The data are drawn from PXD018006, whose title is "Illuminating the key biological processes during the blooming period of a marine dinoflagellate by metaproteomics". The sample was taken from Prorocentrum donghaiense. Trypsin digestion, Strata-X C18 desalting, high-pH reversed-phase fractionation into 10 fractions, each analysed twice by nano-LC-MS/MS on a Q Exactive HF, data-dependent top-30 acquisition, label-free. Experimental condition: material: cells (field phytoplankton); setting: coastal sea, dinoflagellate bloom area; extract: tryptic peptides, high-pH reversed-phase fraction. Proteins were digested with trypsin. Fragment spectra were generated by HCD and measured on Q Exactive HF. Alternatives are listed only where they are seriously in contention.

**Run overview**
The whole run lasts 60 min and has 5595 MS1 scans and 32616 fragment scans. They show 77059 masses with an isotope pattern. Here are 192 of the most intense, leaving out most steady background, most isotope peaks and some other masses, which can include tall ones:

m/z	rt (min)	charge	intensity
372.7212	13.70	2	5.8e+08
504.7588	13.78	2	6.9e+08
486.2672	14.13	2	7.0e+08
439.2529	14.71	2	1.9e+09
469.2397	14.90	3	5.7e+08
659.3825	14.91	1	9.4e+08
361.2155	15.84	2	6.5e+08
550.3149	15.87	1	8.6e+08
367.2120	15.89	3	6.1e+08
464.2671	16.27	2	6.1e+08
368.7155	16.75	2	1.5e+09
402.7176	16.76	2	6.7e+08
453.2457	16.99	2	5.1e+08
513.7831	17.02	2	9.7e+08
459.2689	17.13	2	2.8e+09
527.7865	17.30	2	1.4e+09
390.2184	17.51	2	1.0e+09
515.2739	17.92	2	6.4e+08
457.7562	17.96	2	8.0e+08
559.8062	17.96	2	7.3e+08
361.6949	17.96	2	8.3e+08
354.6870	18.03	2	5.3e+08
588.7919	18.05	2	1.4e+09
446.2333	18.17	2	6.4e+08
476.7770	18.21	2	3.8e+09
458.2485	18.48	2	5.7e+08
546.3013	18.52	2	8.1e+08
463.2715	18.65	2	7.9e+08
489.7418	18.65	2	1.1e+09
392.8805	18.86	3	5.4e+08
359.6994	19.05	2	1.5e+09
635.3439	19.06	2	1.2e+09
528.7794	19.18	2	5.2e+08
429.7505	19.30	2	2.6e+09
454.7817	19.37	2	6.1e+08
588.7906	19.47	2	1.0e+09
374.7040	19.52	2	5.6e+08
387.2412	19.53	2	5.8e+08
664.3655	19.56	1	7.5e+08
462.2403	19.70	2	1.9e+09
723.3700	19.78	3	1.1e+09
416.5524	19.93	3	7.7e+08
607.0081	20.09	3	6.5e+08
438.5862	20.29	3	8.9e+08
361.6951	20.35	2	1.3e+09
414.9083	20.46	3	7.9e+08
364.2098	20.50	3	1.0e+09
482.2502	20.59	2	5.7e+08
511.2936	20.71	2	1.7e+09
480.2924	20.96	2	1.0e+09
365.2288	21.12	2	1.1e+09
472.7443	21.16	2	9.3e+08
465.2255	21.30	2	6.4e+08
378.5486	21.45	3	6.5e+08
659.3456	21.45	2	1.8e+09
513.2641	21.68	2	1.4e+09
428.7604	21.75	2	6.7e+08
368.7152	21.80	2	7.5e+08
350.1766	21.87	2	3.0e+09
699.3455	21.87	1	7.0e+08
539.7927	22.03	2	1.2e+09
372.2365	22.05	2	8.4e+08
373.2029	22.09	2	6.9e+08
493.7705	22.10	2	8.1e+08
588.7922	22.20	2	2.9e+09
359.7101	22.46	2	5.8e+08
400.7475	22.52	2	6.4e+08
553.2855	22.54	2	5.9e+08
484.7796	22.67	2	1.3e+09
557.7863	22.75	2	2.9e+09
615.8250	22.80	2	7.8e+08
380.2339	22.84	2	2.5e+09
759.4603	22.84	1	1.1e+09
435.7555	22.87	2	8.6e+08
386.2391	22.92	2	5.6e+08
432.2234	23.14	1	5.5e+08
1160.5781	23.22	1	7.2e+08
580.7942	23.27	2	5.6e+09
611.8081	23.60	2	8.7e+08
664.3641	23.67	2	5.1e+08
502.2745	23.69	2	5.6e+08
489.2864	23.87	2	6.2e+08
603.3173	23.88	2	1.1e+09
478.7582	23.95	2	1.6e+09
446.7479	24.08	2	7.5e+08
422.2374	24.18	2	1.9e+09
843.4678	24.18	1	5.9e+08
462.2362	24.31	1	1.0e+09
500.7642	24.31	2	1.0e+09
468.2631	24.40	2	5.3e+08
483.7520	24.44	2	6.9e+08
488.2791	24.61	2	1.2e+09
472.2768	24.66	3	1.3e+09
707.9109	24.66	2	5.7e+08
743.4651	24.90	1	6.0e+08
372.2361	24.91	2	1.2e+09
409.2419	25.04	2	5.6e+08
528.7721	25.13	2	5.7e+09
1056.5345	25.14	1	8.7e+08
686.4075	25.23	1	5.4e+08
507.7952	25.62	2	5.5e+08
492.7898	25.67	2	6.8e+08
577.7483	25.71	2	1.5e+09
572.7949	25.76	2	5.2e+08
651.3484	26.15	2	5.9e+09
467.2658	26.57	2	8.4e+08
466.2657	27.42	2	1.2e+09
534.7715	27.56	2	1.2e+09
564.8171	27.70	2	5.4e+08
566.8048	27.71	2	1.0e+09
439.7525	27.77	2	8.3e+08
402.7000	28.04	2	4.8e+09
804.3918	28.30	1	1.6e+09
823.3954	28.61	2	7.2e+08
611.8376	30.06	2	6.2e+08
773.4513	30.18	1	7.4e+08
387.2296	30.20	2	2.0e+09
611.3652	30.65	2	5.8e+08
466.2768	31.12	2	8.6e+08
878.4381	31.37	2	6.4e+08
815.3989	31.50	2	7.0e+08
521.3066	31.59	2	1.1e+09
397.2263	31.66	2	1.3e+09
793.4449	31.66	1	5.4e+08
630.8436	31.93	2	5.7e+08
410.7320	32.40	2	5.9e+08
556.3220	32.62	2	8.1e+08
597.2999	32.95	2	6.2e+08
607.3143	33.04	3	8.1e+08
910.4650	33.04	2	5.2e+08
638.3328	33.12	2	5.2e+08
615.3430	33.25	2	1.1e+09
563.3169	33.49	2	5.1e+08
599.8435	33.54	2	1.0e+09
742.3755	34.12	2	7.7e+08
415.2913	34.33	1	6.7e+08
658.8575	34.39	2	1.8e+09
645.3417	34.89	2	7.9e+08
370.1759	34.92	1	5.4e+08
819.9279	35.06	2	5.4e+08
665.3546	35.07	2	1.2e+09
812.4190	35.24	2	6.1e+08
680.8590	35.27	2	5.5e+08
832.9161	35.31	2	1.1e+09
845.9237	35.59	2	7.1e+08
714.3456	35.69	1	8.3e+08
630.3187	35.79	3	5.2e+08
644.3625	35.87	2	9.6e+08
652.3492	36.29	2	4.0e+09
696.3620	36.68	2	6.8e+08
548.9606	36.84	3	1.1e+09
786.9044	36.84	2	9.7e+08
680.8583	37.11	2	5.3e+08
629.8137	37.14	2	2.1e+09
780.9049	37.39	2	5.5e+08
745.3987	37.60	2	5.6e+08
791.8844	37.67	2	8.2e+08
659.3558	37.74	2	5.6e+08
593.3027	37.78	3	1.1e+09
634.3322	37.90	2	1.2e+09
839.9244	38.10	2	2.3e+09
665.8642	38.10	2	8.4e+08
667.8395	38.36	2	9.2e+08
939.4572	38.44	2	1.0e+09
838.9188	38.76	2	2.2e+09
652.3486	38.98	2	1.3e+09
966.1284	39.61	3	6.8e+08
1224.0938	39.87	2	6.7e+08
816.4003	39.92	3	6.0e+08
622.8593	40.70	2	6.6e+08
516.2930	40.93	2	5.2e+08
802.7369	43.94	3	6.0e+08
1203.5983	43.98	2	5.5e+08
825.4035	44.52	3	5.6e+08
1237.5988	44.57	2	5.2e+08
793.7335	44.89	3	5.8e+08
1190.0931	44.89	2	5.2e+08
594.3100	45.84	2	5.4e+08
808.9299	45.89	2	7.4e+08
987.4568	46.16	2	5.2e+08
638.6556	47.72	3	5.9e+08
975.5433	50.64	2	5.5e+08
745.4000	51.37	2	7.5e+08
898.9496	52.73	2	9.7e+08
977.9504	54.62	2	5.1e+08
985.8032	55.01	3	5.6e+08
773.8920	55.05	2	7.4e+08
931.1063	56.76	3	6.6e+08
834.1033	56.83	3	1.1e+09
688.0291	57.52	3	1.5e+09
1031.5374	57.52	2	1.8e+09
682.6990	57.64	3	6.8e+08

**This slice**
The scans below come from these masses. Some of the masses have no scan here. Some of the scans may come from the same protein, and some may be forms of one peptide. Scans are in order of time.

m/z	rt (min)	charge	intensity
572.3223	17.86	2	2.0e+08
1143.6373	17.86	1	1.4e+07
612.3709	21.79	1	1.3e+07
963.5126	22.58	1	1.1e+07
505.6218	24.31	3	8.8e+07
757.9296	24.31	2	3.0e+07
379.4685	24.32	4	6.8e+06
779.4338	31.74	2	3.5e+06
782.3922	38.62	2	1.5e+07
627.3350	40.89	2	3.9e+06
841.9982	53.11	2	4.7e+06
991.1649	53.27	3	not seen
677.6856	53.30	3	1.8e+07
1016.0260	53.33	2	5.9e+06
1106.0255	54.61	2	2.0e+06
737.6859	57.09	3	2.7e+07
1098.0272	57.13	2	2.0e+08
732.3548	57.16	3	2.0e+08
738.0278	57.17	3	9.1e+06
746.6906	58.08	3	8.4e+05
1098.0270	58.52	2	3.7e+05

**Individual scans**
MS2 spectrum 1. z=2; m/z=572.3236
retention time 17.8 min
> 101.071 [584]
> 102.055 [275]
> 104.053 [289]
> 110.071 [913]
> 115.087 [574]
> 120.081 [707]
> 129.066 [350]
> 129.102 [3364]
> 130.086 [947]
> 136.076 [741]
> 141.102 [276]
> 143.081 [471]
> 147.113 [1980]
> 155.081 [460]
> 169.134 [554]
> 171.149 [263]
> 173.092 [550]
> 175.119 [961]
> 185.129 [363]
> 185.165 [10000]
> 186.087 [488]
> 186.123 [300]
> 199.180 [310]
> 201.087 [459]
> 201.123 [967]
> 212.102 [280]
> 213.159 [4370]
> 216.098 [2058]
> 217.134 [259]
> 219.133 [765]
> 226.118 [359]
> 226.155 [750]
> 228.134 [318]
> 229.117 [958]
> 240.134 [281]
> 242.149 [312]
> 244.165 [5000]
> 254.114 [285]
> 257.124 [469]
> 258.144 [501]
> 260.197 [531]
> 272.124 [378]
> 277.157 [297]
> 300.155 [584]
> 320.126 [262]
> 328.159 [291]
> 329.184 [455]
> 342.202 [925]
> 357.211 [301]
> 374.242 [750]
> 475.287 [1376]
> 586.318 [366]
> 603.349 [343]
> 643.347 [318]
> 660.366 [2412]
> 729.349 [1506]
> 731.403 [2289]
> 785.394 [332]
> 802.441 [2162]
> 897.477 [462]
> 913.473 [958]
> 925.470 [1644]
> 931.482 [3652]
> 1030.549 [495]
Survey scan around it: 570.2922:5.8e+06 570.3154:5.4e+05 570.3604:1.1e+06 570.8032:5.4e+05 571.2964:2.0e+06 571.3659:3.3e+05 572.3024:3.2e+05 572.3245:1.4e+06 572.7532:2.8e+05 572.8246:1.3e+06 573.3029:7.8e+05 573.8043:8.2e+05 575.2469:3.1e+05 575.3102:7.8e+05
Putative IDs:
1. IVEAAGQTNLK 99%
Source protein: Aldehyde dehydrogenase domain-containing protein (PCOR1329_LOCUS37085, A0ABN9TA59, Prorocentrum cordatum)
Peak assignments: 101.071 = Imm-Q, 102.055 = Imm-E, 115.087 = int AA-28, 129.066 = int AG, 129.102 = y1-18, 130.086 = y1-17, 143.081 = int AA, 147.113 = y1, 173.092 = int EA-28, 185.165 = a2, 186.087 = int GQ, 201.087 = int EA, 201.123 = int VE-28, 213.159 = b2, 216.098 = int TN, 228.134 = int NL, 229.117 = int VE, 254.114 = int EAA-18, 257.124 = int AGQ, 260.197 = y2, 272.124 = int EAA, 300.155 = int VEA, 328.159 = int AAGQ, 329.184 = int TNL, 342.202 = b3, 357.211 = y3-17, 374.242 = y3, 475.287 = y4, 586.318 = y5-17, 603.349 = y5, 660.366 = y6, 731.403 = y7, 802.441 = y8, 913.473 = y9-18, 931.482 = y9, 1030.549 = y10

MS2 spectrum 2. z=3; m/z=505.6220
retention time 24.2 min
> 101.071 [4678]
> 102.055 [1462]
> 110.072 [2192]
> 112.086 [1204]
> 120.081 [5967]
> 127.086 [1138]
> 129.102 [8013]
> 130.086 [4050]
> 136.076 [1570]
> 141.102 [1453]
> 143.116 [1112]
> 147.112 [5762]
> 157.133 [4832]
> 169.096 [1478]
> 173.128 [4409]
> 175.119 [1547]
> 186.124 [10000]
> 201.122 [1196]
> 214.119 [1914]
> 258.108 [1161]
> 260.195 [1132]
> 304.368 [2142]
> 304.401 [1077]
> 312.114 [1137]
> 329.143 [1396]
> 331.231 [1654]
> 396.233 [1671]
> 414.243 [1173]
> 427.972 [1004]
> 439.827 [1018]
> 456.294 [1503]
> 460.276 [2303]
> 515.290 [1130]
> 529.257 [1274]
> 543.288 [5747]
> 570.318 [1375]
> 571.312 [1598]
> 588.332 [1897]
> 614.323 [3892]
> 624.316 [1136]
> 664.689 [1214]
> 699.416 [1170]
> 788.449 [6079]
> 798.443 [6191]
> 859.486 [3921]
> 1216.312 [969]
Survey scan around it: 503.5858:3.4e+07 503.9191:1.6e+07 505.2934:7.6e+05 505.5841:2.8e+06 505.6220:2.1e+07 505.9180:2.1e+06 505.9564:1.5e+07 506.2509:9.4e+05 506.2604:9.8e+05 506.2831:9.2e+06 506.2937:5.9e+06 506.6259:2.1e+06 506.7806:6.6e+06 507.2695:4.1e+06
Putative IDs:
1. RKEEIASLQEALK 99%
Source protein: Uncharacterized protein (PCOR1329_LOCUS66653, A0ABN9WES9, Prorocentrum cordatum)
Peak assignments: 101.071 = Imm-Q, 102.055 = Imm-E, 112.086 = Imm-R-17, 129.102 = y1-18, 130.086 = y1-17, 147.112 = y1, 260.195 = y2, 329.143 = int QEA, 331.231 = y3, 396.233 = b3-18, 414.243 = b3, 460.276 = y4, 515.290 = a4, 543.288 = b4, 570.318 = y5-18, 571.312 = y5-17, 588.332 = y5, 788.449 = y7, 859.486 = y8

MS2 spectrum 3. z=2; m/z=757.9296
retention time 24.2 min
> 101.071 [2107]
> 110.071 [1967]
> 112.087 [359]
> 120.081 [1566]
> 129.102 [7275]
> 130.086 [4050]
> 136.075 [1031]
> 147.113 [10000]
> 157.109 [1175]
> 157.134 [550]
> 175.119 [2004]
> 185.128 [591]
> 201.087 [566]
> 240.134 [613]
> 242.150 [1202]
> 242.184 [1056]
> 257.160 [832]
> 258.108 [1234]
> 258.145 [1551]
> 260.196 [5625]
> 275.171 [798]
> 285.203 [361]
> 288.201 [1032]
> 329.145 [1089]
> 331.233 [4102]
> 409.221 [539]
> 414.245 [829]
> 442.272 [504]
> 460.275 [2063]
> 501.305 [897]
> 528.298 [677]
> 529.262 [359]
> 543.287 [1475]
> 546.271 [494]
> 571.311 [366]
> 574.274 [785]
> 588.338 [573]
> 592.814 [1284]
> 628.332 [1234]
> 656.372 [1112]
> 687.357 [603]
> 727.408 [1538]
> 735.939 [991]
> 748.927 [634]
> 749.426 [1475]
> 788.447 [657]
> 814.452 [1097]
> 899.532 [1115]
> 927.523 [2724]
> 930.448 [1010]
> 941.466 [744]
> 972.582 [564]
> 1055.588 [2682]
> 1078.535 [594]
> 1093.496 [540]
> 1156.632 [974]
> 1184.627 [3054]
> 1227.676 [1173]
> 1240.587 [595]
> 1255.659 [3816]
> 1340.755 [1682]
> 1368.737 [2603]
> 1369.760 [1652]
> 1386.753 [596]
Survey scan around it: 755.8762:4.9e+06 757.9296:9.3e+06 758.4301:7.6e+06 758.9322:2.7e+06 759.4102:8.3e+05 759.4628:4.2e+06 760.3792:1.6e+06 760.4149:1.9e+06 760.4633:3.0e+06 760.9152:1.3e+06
Same neutral mass as scan 2, at another charge and at about the same time. The peaks in common include that scan's b3, b4, y1, y2, y3, y4, y5 and y7.
Putative IDs:
1. RKEEIASLQEALK 99%
Source protein: Uncharacterized protein (PCOR1329_LOCUS66653, A0ABN9WES9, Prorocentrum cordatum)
Peak assignments: 101.071 = Imm-Q, 112.087 = Imm-R-17, 129.102 = y1-18, 130.086 = y1-17, 147.113 = y1, 157.134 = int IA-28, 185.128 = int IA, 201.087 = int EA, 240.134 = int KE-18, 242.150 = int LQ, 242.184 = y2-18, 258.108 = int QE, 258.145 = int KE, 260.196 = y2, 285.203 = b2, 329.145 = int QEA, 331.233 = y3, 414.245 = b3, 460.275 = y4, 528.298 = b9^2, 543.287 = b4, 571.311 = y5-17, 588.338 = y5, 592.814 = b10^2, 628.332 = b11^2, 656.372 = b5, 727.408 = b6, 748.927 = p-18^2, 788.447 = y7, 899.532 = a8, 927.523 = b8, 972.582 = y9, 1055.588 = b9, 1156.632 = a10, 1184.627 = b10, 1255.659 = b11, 1340.755 = y12-18, 1368.737 = b12

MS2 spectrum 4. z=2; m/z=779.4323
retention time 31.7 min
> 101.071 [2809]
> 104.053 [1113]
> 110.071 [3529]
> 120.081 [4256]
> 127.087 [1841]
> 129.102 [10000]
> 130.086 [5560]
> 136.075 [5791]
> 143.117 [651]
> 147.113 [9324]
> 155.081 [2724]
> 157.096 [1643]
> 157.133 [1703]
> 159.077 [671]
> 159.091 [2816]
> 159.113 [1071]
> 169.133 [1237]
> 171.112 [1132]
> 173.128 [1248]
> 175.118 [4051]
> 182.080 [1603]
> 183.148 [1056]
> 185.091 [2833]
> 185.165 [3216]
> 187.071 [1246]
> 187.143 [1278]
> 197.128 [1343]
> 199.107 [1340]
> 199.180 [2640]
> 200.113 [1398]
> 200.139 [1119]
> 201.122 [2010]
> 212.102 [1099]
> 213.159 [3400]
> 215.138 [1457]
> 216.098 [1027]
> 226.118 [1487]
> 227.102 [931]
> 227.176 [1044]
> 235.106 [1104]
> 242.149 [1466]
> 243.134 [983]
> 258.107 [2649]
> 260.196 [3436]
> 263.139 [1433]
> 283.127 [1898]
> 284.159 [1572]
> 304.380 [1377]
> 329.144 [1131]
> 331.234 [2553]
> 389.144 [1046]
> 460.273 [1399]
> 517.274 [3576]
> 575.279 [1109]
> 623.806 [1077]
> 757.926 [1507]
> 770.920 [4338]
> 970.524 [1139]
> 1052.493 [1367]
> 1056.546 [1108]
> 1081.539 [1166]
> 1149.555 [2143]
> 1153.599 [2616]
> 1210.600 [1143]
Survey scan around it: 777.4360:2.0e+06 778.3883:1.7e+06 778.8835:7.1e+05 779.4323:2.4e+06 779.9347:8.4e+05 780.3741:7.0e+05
Compared with scan 3, this peptide measures about 43.01 Da heavier. The peaks in common include that scan's y1, y2, y3 and y4. Moved by the same mass: that scan's b8 to 970.524.
Putative IDs:
1. [Carbamyl]-RKEEIASLQEALK 70%
2. RK[Carbamyl]EEIASLQEALK 10%
Source protein: Uncharacterized protein (PCOR1329_LOCUS66653, A0ABN9WES9, Prorocentrum cordatum), if the peptide is right
Peak assignments (top candidate): 101.071 = Imm-Q, 129.102 = y1-18, 130.086 = y1-17, 147.113 = y1, 200.113 = b1, 260.196 = y2, 329.144 = int QEA, 331.234 = y3, 460.273 = y4, 770.920 = p-17^2, 970.524 = b8, 1210.600 = b10-17

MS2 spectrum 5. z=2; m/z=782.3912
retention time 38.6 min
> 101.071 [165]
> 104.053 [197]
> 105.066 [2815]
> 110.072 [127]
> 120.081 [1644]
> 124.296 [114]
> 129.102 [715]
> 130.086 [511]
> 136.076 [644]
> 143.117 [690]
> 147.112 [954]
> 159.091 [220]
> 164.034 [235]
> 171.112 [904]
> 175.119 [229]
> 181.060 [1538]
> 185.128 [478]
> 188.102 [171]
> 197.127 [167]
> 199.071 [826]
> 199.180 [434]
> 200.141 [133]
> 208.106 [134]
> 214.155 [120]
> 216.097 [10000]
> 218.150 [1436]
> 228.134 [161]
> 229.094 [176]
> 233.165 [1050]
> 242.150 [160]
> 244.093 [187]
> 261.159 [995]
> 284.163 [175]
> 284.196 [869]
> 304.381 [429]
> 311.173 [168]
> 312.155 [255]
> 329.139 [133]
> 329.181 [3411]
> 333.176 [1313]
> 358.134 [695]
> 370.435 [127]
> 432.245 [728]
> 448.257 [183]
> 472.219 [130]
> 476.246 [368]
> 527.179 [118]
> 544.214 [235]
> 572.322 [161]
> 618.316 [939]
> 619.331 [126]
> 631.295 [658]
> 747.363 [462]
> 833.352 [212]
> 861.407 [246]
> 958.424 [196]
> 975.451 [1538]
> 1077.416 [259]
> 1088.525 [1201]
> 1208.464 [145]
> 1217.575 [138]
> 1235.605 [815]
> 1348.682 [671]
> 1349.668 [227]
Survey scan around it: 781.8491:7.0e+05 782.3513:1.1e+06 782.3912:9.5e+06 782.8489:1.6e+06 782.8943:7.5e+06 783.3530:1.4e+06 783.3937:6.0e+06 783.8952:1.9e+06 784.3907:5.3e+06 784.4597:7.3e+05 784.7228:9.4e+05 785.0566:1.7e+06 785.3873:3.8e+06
Putative IDs:
1. SQLFINNEWVDAK 99%
Source protein: Aldehyde dehydrogenase domain-containing protein (PCOR1329_LOCUS37085, A0ABN9TA59, Prorocentrum cordatum)
Peak assignments: 101.071 = Imm-Q, 120.081 = Imm-F, 129.102 = y1-18, 130.086 = y1-17, 147.112 = y1, 159.091 = Imm-W, 188.102 = a2, 199.071 = b2-17, 200.141 = y2-18, 214.155 = int QL-28, 216.097 = b2, 218.150 = y2, 228.134 = int IN, 229.094 = int NN, 233.165 = int LF-28, 242.150 = int QL, 244.093 = int NE, 261.159 = int LF, 311.173 = b3-18, 312.155 = b3-17, 329.181 = b3, 333.176 = y3, 358.134 = int NNE, 432.245 = y4, 448.257 = a4, 472.219 = int WVDA, 476.246 = b4, 544.214 = int NNEW, 618.316 = y5, 747.363 = y6, 861.407 = y7, 958.424 = y8-17, 975.451 = y8, 1088.525 = y9, 1217.575 = y10-18, 1235.605 = y10, 1348.682 = y11

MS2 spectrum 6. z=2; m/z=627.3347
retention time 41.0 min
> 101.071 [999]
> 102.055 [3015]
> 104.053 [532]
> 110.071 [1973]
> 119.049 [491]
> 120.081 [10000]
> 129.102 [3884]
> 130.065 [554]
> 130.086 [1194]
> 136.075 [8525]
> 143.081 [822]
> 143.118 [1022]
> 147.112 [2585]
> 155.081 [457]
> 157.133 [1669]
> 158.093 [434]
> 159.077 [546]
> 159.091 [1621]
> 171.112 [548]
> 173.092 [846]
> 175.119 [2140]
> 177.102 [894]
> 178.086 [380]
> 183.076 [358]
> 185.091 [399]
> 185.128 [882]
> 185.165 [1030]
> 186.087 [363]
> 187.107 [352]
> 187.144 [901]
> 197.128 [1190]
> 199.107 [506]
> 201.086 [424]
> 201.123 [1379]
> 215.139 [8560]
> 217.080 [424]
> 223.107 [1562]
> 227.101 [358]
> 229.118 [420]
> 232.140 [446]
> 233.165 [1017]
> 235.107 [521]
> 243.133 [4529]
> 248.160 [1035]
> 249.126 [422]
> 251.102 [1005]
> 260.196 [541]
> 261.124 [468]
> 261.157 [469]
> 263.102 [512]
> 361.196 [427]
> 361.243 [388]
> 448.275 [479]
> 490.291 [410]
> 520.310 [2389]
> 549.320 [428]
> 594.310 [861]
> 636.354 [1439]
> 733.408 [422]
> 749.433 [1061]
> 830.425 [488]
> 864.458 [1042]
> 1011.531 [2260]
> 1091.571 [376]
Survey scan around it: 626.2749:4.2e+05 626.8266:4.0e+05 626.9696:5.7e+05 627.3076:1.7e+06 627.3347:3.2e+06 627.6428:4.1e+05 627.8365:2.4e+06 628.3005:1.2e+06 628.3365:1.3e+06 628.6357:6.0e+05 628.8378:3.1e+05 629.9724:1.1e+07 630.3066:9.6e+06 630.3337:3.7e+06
Putative IDs:
1. LEFDLSTSLTK 99%
Source protein: Uncharacterized protein (PCOR1329_LOCUS35551, A0ABN9T4Y4, Prorocentrum cordatum)
Peak assignments: 102.055 = Imm-E, 120.081 = Imm-F, 129.102 = y1-18, 130.086 = y1-17, 147.112 = y1, 215.139 = a2, 243.133 = b2, 248.160 = y2, 361.243 = y3, 448.275 = y4, 549.320 = y5, 636.354 = y6, 749.433 = y7, 864.458 = y8, 1011.531 = y9

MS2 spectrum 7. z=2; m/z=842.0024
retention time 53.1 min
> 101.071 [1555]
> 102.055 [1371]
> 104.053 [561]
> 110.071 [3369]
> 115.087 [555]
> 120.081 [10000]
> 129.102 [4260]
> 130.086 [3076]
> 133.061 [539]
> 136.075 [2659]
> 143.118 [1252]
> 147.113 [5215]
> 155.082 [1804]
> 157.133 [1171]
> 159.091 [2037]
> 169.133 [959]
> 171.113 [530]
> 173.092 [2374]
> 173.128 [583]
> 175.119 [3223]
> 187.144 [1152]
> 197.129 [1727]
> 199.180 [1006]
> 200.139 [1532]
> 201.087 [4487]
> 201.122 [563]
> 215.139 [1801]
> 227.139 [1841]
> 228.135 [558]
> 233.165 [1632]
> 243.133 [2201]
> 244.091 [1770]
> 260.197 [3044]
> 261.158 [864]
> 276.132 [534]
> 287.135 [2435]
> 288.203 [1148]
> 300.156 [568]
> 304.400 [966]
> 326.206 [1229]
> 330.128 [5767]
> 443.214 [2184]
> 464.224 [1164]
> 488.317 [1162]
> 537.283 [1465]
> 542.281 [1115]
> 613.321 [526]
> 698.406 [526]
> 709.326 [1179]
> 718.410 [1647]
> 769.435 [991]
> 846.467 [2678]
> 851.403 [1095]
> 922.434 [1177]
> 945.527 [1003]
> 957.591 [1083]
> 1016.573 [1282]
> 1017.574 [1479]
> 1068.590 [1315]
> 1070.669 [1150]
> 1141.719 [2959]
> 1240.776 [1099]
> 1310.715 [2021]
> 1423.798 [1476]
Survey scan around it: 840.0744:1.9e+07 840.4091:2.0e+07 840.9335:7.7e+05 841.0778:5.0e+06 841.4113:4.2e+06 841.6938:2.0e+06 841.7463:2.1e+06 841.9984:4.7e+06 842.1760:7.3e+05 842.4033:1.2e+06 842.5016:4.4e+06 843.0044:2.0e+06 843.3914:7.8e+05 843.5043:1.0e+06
Putative IDs:
1. AEELVAVE[Methyl]K[Methyl]AIEIIK 55%
Source protein: Uncharacterized protein (PCOR1329_LOCUS66653, A0ABN9WES9, Prorocentrum cordatum), if the peptide is right
Peak assignments: 102.055 = Imm-E, 129.102 = y1-18, 130.086 = y1-17, 147.113 = y1, 173.092 = a2, 201.087 = b2, 260.197 = y2, 330.128 = b3, 443.214 = b4, 542.281 = b5, 613.321 = b6, 1068.590 = b10, 1070.669 = y9, 1141.719 = y10, 1240.776 = y11, 1310.715 = b12, 1423.798 = b13

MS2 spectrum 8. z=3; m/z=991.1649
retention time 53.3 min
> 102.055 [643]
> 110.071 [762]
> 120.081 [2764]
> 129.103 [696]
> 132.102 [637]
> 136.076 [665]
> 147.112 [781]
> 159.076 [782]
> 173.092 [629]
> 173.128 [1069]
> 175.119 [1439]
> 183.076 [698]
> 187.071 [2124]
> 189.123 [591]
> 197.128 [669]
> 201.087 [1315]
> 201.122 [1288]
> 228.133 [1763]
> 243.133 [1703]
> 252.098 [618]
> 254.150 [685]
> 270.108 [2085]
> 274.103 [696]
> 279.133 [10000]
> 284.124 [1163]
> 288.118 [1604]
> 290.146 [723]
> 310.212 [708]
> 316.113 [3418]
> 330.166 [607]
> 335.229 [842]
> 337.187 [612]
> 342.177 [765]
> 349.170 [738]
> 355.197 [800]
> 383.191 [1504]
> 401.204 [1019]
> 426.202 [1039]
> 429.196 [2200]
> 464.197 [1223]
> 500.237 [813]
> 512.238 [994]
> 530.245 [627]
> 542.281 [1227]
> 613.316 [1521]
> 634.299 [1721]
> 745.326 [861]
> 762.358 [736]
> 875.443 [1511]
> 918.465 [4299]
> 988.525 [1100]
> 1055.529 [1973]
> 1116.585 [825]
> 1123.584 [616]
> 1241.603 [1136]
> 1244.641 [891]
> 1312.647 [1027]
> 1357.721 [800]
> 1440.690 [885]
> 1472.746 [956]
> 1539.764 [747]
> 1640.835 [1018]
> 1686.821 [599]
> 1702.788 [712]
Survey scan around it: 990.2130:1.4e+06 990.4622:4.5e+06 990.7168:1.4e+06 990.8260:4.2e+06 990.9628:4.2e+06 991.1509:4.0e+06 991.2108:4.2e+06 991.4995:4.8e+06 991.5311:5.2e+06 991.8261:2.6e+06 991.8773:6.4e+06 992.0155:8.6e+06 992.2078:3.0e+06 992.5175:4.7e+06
Putative IDs:
1. EASLEAESASPVLFVQAWHPEFAAVER as its M+1 isotope 90%
Source protein: Uncharacterized protein (PCOR1329_LOCUS35551, A0ABN9T4Y4, Prorocentrum cordatum)
Peak assignments: 102.055 = a1, 110.071 = Imm-H, 120.081 = Imm-F, 173.092 = a2, 175.119 = y1, 183.076 = b2-18, 201.087 = b2, 270.108 = b3-18, 288.118 = b3, 310.212 = int PVL, 330.166 = int SLE, 355.197 = int ASPV, 383.191 = b4-18, 401.204 = b4, 512.238 = b5-18, 530.245 = b5, 918.465 = y8, 1055.529 = y9, 1241.603 = y10, 1312.647 = y11, 1440.690 = y12, 1539.764 = y13, 1640.835 = b16-18, 1686.821 = y14

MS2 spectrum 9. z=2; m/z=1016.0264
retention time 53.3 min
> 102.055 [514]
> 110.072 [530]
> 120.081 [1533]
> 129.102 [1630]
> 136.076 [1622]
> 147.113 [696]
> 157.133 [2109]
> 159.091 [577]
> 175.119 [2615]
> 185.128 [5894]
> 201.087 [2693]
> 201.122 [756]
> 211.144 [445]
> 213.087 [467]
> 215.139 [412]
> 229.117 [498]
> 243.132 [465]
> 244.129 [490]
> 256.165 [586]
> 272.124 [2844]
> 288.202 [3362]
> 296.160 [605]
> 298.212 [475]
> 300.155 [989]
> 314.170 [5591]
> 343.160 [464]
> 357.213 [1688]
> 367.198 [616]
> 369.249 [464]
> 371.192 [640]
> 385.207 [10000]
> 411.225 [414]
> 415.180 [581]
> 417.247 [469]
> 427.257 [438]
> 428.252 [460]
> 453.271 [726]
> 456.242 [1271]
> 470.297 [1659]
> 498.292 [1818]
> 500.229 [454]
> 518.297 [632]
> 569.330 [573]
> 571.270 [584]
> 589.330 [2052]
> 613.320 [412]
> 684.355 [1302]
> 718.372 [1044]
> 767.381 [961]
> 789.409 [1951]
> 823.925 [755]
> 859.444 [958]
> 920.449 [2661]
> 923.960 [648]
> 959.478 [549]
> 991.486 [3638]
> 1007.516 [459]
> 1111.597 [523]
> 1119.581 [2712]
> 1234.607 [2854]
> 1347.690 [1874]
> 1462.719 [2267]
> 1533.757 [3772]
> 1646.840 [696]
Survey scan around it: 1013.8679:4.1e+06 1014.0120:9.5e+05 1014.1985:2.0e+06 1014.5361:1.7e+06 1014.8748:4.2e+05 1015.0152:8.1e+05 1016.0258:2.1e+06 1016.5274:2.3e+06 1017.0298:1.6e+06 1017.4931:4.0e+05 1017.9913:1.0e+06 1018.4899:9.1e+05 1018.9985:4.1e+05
Putative IDs: no reliable match

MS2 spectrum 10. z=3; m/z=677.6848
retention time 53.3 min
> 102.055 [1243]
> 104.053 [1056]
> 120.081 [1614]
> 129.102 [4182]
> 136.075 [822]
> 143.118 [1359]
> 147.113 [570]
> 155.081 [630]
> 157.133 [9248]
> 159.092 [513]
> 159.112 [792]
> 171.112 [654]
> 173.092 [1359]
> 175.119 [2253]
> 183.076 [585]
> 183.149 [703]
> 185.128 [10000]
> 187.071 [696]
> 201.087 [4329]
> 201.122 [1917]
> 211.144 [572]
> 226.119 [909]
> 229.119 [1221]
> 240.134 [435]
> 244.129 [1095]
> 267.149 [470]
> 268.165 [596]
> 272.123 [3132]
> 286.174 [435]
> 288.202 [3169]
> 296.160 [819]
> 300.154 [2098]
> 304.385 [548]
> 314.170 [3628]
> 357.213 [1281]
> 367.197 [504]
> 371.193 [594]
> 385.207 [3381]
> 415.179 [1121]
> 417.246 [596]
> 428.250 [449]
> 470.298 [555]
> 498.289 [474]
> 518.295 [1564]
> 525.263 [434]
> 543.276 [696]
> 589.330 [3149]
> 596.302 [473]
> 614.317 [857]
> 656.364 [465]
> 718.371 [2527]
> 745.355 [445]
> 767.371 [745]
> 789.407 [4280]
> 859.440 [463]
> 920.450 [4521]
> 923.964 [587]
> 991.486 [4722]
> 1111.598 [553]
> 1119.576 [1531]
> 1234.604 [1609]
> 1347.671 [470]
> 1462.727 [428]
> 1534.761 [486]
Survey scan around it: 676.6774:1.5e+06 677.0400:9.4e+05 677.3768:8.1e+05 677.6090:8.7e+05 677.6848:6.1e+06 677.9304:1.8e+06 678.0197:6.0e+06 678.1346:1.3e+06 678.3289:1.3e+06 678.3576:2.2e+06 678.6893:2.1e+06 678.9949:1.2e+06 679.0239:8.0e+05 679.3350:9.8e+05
Putative IDs: unknown

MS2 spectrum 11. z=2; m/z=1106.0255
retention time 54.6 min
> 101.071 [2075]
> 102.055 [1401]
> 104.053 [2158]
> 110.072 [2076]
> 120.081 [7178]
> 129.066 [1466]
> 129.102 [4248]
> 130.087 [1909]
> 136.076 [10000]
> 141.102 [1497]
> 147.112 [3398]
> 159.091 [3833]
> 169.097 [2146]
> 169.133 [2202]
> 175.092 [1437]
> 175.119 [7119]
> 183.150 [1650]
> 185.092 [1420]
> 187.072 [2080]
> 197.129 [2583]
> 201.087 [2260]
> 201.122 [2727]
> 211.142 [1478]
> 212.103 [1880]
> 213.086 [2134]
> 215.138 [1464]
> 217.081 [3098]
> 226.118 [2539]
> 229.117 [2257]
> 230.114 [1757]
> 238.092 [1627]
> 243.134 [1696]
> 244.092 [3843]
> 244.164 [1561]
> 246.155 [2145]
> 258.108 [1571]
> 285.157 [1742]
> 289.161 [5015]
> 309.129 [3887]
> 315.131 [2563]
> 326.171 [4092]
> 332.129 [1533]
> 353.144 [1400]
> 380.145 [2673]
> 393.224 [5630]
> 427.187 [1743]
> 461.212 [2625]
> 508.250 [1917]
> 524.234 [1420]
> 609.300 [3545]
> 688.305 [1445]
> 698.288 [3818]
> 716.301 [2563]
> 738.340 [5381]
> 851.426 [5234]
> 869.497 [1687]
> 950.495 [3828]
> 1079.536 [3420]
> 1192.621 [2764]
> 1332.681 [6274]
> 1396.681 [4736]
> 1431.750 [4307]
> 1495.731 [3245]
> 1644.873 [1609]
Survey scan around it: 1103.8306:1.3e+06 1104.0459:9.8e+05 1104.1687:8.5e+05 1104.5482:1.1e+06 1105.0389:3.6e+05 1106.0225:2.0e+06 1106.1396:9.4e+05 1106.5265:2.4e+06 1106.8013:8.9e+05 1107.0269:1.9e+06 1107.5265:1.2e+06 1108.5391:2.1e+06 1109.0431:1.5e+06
Putative IDs:
1. GMGGEAGGVVGM[Oxidation]LEVIETDFAR 99%
Source protein: a variant or close relative of Uncharacterized protein (PCOR1329_LOCUS66653, A0ABN9WES9, Prorocentrum cordatum)
Peak assignments: 102.055 = Imm-E, 104.053 = Imm-M, 120.081 = Imm-F, 175.119 = y1, 244.092 = int GGE, 246.155 = y2, 258.108 = int GEA, 285.157 = int AGGV, 315.131 = int GGEA, 393.224 = y3, 508.250 = y4, 609.300 = y5, 688.305 = a9, 698.288 = b9-18, 716.301 = b9, 738.340 = y6, 851.426 = y7, 950.495 = y8, 1079.536 = y9, 1192.621 = y10, 1332.681 = y12-64, 1396.681 = y12, 1431.750 = y13-64, 1495.731 = y13

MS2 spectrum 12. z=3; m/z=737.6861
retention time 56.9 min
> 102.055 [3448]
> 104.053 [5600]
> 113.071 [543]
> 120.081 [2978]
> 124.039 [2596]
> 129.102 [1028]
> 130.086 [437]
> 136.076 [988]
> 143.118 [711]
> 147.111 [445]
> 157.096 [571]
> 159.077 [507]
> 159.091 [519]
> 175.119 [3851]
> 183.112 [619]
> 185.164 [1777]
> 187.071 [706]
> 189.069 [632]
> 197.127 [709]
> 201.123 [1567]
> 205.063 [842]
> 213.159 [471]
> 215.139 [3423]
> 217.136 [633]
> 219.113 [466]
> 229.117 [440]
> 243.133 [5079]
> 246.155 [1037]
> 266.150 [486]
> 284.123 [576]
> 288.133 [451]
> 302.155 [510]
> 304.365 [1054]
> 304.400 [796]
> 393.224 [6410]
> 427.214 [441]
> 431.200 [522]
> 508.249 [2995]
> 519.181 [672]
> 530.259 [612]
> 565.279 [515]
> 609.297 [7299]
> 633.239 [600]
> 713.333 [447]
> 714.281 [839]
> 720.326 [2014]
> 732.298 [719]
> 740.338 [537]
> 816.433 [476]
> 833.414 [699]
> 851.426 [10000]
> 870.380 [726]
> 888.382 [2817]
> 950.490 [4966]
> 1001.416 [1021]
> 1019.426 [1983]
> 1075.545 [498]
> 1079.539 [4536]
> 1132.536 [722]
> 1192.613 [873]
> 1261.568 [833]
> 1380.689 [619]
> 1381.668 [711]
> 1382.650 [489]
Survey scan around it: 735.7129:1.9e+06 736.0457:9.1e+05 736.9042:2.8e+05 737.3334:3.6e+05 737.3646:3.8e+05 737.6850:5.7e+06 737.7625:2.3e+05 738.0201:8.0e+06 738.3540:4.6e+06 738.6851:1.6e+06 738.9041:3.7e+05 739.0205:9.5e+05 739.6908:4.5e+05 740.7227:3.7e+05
The same neutral mass as scan 11, at another charge, but 2 min later. A modification may sit on another residue here, which would move the fragments between the two sites. Recurring here: that scan's y2, y3, y4, y5, y7, y8, y9 and y10.
Putative IDs:
1. GM[Oxidation]GGEAGGVVGMLEVIETDFAR 99%
Source protein: a variant or close relative of Uncharacterized protein (PCOR1329_LOCUS66653, A0ABN9WES9, Prorocentrum cordatum)
Peak assignments: 102.055 = Imm-E, 104.053 = Imm-M, 120.081 = Imm-F, 129.102 = int GV-28, 157.096 = int GV, 159.077 = int GE-28, 175.119 = y1, 185.164 = int VI-28, 187.071 = int GE, 189.069 = int GM, 201.123 = int EV-28, 205.063 = b2, 213.159 = int VI, 215.139 = int LE-28, 219.113 = int FA, 229.117 = int EV, 243.133 = int LE, 246.155 = y2, 302.155 = int GML, 393.224 = y3, 508.249 = y4, 519.181 = b6, 609.297 = y5, 633.239 = b8, 714.281 = b9-18, 720.326 = y6-18, 732.298 = b9, 833.414 = y7-18, 851.426 = y7, 870.380 = b11-18, 888.382 = b11, 950.490 = y8, 1001.416 = b12-18, 1019.426 = b12, 1079.539 = y9, 1192.613 = y10, 1261.568 = b14, 1380.689 = y12

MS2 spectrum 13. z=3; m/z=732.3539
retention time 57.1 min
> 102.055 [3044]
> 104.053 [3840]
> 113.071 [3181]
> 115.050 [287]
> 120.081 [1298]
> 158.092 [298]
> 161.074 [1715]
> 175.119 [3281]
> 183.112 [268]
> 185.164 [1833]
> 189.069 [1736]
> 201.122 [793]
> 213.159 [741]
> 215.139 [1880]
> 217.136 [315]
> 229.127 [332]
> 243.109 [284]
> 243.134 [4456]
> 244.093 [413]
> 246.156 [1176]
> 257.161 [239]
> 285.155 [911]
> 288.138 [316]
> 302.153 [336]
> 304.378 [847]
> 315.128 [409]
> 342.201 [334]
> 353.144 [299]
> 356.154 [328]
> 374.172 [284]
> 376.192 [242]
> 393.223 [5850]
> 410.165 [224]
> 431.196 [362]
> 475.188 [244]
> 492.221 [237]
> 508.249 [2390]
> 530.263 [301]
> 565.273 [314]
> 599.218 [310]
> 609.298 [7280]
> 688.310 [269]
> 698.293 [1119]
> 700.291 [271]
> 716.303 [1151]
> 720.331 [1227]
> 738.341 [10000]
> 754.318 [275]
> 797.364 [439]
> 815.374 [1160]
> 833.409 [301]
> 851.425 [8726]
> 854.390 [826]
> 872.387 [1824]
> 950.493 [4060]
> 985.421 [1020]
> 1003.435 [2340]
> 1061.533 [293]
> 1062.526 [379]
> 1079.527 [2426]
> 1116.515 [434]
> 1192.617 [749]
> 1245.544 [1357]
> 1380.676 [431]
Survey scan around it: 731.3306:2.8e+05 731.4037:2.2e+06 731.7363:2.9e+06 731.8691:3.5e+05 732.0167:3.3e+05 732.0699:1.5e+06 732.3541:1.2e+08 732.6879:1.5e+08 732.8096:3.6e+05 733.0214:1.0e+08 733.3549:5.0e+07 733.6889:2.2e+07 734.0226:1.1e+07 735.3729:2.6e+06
Relative to scan 11, the neutral mass is about 16.00 Da lighter. The peaks in common include that scan's y3, y4, y5, y6, y7, y8, y9 and y10. Moved by the same mass: scan 11's y12 to 1380.676.
Putative IDs:
1. GMGGEAGGVVGMLEVIETDFAR 99%
Source protein: a variant or close relative of Uncharacterized protein (PCOR1329_LOCUS66653, A0ABN9WES9, Prorocentrum cordatum)
Peak assignments: 102.055 = Imm-E, 104.053 = Imm-M, 115.050 = int GG, 120.081 = Imm-F, 158.092 = y1-17, 161.074 = a2, 175.119 = y1, 185.164 = int VI-28, 189.069 = b2, 213.159 = int VI, 215.139 = int LE-28, 229.127 = y2-17, 243.134 = int LE, 244.093 = int GGE, 246.156 = y2, 285.155 = int AGGV, 288.138 = int VGM, 302.153 = int GML, 315.128 = int GGEA, 342.201 = int LEV, 374.172 = int MLE, 393.223 = y3, 431.196 = int GMLE, 508.249 = y4, 599.218 = b8-18, 609.298 = y5, 688.310 = a9, 698.293 = b9-18, 716.303 = b9, 720.331 = y6-18, 738.341 = y6, 797.364 = b10-18, 815.374 = b10, 833.409 = y7-18, 851.425 = y7, 872.387 = b11, 950.493 = y8, 985.421 = b12-18, 1003.435 = b12, 1061.533 = y9-18, 1079.527 = y9, 1116.515 = b13, 1192.617 = y10, 1380.676 = y12

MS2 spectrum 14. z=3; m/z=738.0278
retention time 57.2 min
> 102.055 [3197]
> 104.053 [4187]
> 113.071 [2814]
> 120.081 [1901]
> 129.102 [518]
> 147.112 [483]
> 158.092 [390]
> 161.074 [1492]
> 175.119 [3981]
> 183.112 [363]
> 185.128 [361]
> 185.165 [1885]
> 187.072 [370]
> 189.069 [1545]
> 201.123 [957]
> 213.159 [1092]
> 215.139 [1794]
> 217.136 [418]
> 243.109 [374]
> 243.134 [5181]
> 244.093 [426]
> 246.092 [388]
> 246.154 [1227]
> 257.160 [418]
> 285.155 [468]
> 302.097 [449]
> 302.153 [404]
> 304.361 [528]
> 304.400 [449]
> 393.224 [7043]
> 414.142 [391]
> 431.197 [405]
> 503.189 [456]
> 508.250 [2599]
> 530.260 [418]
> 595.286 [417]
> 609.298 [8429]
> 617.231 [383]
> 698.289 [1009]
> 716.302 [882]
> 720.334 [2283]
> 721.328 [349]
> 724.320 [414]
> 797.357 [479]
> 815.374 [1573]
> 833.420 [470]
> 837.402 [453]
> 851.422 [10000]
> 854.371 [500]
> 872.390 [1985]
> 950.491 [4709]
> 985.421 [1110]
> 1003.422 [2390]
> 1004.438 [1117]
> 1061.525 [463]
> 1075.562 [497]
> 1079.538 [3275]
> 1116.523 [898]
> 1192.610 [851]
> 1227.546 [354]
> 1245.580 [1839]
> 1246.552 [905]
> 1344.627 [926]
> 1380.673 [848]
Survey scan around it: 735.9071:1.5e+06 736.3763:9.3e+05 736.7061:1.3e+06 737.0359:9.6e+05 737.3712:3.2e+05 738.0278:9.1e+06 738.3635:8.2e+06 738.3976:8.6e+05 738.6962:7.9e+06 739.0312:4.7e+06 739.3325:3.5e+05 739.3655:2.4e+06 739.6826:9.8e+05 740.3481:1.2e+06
Putative IDs:
1. GMGGEAGGVVGM[Oxidation]LEVIETDFAR as its M+1 isotope 90%
Source protein: a variant or close relative of Uncharacterized protein (PCOR1329_LOCUS66653, A0ABN9WES9, Prorocentrum cordatum)
Peak assignments: 102.055 = Imm-E, 104.053 = Imm-M, 120.081 = Imm-F, 158.092 = y1-17, 161.074 = a2, 175.119 = y1, 185.165 = int VI-28, 187.072 = int GE, 189.069 = b2, 213.159 = int VI, 215.139 = int LE-28, 243.134 = int LE, 244.093 = int GGE, 246.092 = b3, 246.154 = y2, 285.155 = int AGGV, 393.224 = y3, 414.142 = b5-18, 503.189 = b6, 508.250 = y4, 609.298 = y5, 617.231 = b8, 698.289 = b9-18, 716.302 = b9, 720.334 = y6-18, 797.357 = b10-18, 815.374 = b10, 833.420 = y7-18, 851.422 = y7, 854.371 = b11-18, 872.390 = b11, 950.491 = y8, 1061.525 = y9-18, 1079.538 = y9, 1192.610 = y10

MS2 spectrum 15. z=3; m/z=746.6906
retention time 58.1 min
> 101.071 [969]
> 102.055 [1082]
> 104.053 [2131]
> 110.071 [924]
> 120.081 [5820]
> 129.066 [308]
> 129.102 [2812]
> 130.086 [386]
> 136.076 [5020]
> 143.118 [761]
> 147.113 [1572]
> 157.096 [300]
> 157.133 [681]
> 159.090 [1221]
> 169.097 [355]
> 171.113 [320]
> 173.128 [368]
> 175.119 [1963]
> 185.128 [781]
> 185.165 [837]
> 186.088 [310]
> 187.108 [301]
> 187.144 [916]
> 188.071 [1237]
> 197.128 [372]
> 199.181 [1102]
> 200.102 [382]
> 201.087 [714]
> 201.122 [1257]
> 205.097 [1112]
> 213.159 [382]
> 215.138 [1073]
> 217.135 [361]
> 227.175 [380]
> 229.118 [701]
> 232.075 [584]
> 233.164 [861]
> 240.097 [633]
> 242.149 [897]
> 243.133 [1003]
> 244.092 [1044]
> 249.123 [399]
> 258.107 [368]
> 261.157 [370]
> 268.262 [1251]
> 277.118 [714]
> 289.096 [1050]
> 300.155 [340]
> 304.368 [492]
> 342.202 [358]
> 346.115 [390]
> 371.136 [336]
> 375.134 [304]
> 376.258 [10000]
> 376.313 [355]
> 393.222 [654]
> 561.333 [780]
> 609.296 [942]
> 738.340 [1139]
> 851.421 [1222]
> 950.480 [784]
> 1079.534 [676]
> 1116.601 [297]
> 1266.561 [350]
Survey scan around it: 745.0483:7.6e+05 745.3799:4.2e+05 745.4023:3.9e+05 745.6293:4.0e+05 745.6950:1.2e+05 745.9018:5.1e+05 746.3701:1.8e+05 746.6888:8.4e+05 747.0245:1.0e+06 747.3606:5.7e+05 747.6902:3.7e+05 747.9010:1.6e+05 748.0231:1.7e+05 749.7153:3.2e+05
Putative IDs:
1. [Carbamyl]-GMGGEAGGVVGMLEVIETDFAR 40%
Source protein: a variant or close relative of Uncharacterized protein (PCOR1329_LOCUS66653, A0ABN9WES9, Prorocentrum cordatum), if the peptide is right
Peak assignments: 102.055 = Imm-E, 104.053 = Imm-M, 120.081 = Imm-F, 175.119 = y1, 186.088 = int AGG, 232.075 = b2, 240.097 = int GEA-18, 244.092 = int GGE, 258.107 = int GEA, 289.096 = b3, 342.202 = int LEV, 346.115 = b4, 375.134 = int MGGE, 393.222 = y3, 609.296 = y5, 738.340 = y6, 851.421 = y7, 950.480 = y8, 1079.534 = y9

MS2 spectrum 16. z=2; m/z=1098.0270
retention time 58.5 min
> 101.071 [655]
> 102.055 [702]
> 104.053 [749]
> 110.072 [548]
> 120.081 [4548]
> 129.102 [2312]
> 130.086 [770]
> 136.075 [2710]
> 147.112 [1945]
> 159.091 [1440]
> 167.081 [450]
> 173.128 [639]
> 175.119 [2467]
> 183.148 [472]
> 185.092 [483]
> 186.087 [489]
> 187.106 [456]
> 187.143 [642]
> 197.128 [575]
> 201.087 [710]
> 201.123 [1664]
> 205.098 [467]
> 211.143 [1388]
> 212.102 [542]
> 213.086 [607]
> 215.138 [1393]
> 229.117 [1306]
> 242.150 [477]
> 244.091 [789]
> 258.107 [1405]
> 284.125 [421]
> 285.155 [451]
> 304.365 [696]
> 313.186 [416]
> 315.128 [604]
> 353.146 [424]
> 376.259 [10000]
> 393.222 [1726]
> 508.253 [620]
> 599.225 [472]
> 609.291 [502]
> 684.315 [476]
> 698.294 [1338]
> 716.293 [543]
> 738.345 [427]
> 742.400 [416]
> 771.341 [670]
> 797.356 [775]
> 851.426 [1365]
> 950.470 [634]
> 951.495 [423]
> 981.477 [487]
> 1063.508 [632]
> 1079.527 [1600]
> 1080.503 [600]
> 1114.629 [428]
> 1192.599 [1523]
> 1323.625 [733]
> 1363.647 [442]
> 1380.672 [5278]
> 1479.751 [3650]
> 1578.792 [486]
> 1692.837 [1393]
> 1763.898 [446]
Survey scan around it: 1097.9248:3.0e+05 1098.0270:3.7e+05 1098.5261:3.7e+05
The same neutral mass as scan 13, in a different charge state. Shared peaks include scan 13's y3, y4, y5, y6, y7, y9, y10 and y12.
Putative IDs:
1. GMGGEAGGVVGMLEVIETDFAR 99%
Source protein: a variant or close relative of Uncharacterized protein (PCOR1329_LOCUS66653, A0ABN9WES9, Prorocentrum cordatum)
Peak assignments: 102.055 = Imm-E, 104.053 = Imm-M, 120.081 = Imm-F, 175.119 = y1, 186.087 = int AGG, 201.087 = int EA, 201.123 = int EV-28, 229.117 = int EV, 244.091 = int GGE, 258.107 = int GEA, 285.155 = int AGGV, 313.186 = int GGVV, 315.128 = int GGEA, 393.222 = y3, 508.253 = y4, 599.225 = b8-18, 609.291 = y5, 698.294 = b9-18, 716.293 = b9, 738.345 = y6, 797.356 = b10-18, 851.426 = y7, 950.470 = y8, 1079.527 = y9, 1192.599 = y10, 1323.625 = y11, 1363.647 = y12-17, 1380.672 = y12, 1479.751 = y13, 1578.792 = y14, 1692.837 = y16, 1763.898 = y17

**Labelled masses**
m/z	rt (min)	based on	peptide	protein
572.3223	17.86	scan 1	IVEAAGQTNLK	Aldehyde dehydrogenase domain-containing protein (A0ABN9TA59)
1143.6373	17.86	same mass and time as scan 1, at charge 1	IVEAAGQTNLK	Aldehyde dehydrogenase domain-containing protein (A0ABN9TA59)
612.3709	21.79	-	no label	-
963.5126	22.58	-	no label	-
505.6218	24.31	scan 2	RKEEIASLQEALK	Uncharacterized protein (A0ABN9WES9)
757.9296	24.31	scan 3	RKEEIASLQEALK	Uncharacterized protein (A0ABN9WES9)
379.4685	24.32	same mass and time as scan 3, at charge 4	RKEEIASLQEALK	Uncharacterized protein (A0ABN9WES9)
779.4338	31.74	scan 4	[Carbamyl]-RKEEIASLQEALK (uncertain)	Uncharacterized protein (A0ABN9WES9), if the peptide is right
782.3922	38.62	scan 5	SQLFINNEWVDAK	Aldehyde dehydrogenase domain-containing protein (A0ABN9TA59)
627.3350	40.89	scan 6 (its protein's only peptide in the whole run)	LEFDLSTSLTK	Uncharacterized protein (A0ABN9T4Y4) (rests on one peptide)
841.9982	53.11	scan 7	AEELVAVE[Methyl]K[Methyl]AIEIIK (uncertain)	Uncharacterized protein (A0ABN9WES9), if the peptide is right
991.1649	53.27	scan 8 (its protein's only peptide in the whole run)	EASLEAESASPVLFVQAWHPEFAAVER as its M+1 isotope	Uncharacterized protein (A0ABN9T4Y4) (rests on one peptide)
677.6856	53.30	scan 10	no label	-
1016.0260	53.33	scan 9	no label	-
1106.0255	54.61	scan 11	GMGGEAGGVVGM[Oxidation]LEVIETDFAR	a variant or close relative of Uncharacterized protein (A0ABN9WES9)
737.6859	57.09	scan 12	GM[Oxidation]GGEAGGVVGMLEVIETDFAR	a variant or close relative of Uncharacterized protein (A0ABN9WES9)
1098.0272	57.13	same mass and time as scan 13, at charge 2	GMGGEAGGVVGMLEVIETDFAR	a variant or close relative of Uncharacterized protein (A0ABN9WES9)
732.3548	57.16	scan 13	GMGGEAGGVVGMLEVIETDFAR	a variant or close relative of Uncharacterized protein (A0ABN9WES9)
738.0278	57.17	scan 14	GMGGEAGGVVGM[Oxidation]LEVIETDFAR as its M+1 isotope	a variant or close relative of Uncharacterized protein (A0ABN9WES9)
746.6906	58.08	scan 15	[Carbamyl]-GMGGEAGGVVGMLEVIETDFAR (only a guess)	a variant or close relative of Uncharacterized protein (A0ABN9WES9), if the peptide is right
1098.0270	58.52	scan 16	GMGGEAGGVVGMLEVIETDFAR	a variant or close relative of Uncharacterized protein (A0ABN9WES9)

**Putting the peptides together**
- Scans 1 and 5: 2 peptides of Aldehyde dehydrogenase domain-containing protein (PCOR1329_LOCUS37085, A0ABN9TA59, Prorocentrum cordatum). These scans cover residues 42-54 and 275-285 of its 526 residues.
- Scans 2, 3, 11, 12, 13, 14 and 16: 2 peptides of Uncharacterized protein (PCOR1329_LOCUS66653, A0ABN9WES9, Prorocentrum cordatum) or of its close relatives. Scans 4, 7 and 15 may belong here too.
- Scans 6 and 8: 2 peptides of Uncharacterized protein (PCOR1329_LOCUS35551, A0ABN9T4Y4, Prorocentrum cordatum). These scans cover residues 457-483 and 635-645 of its 739 residues.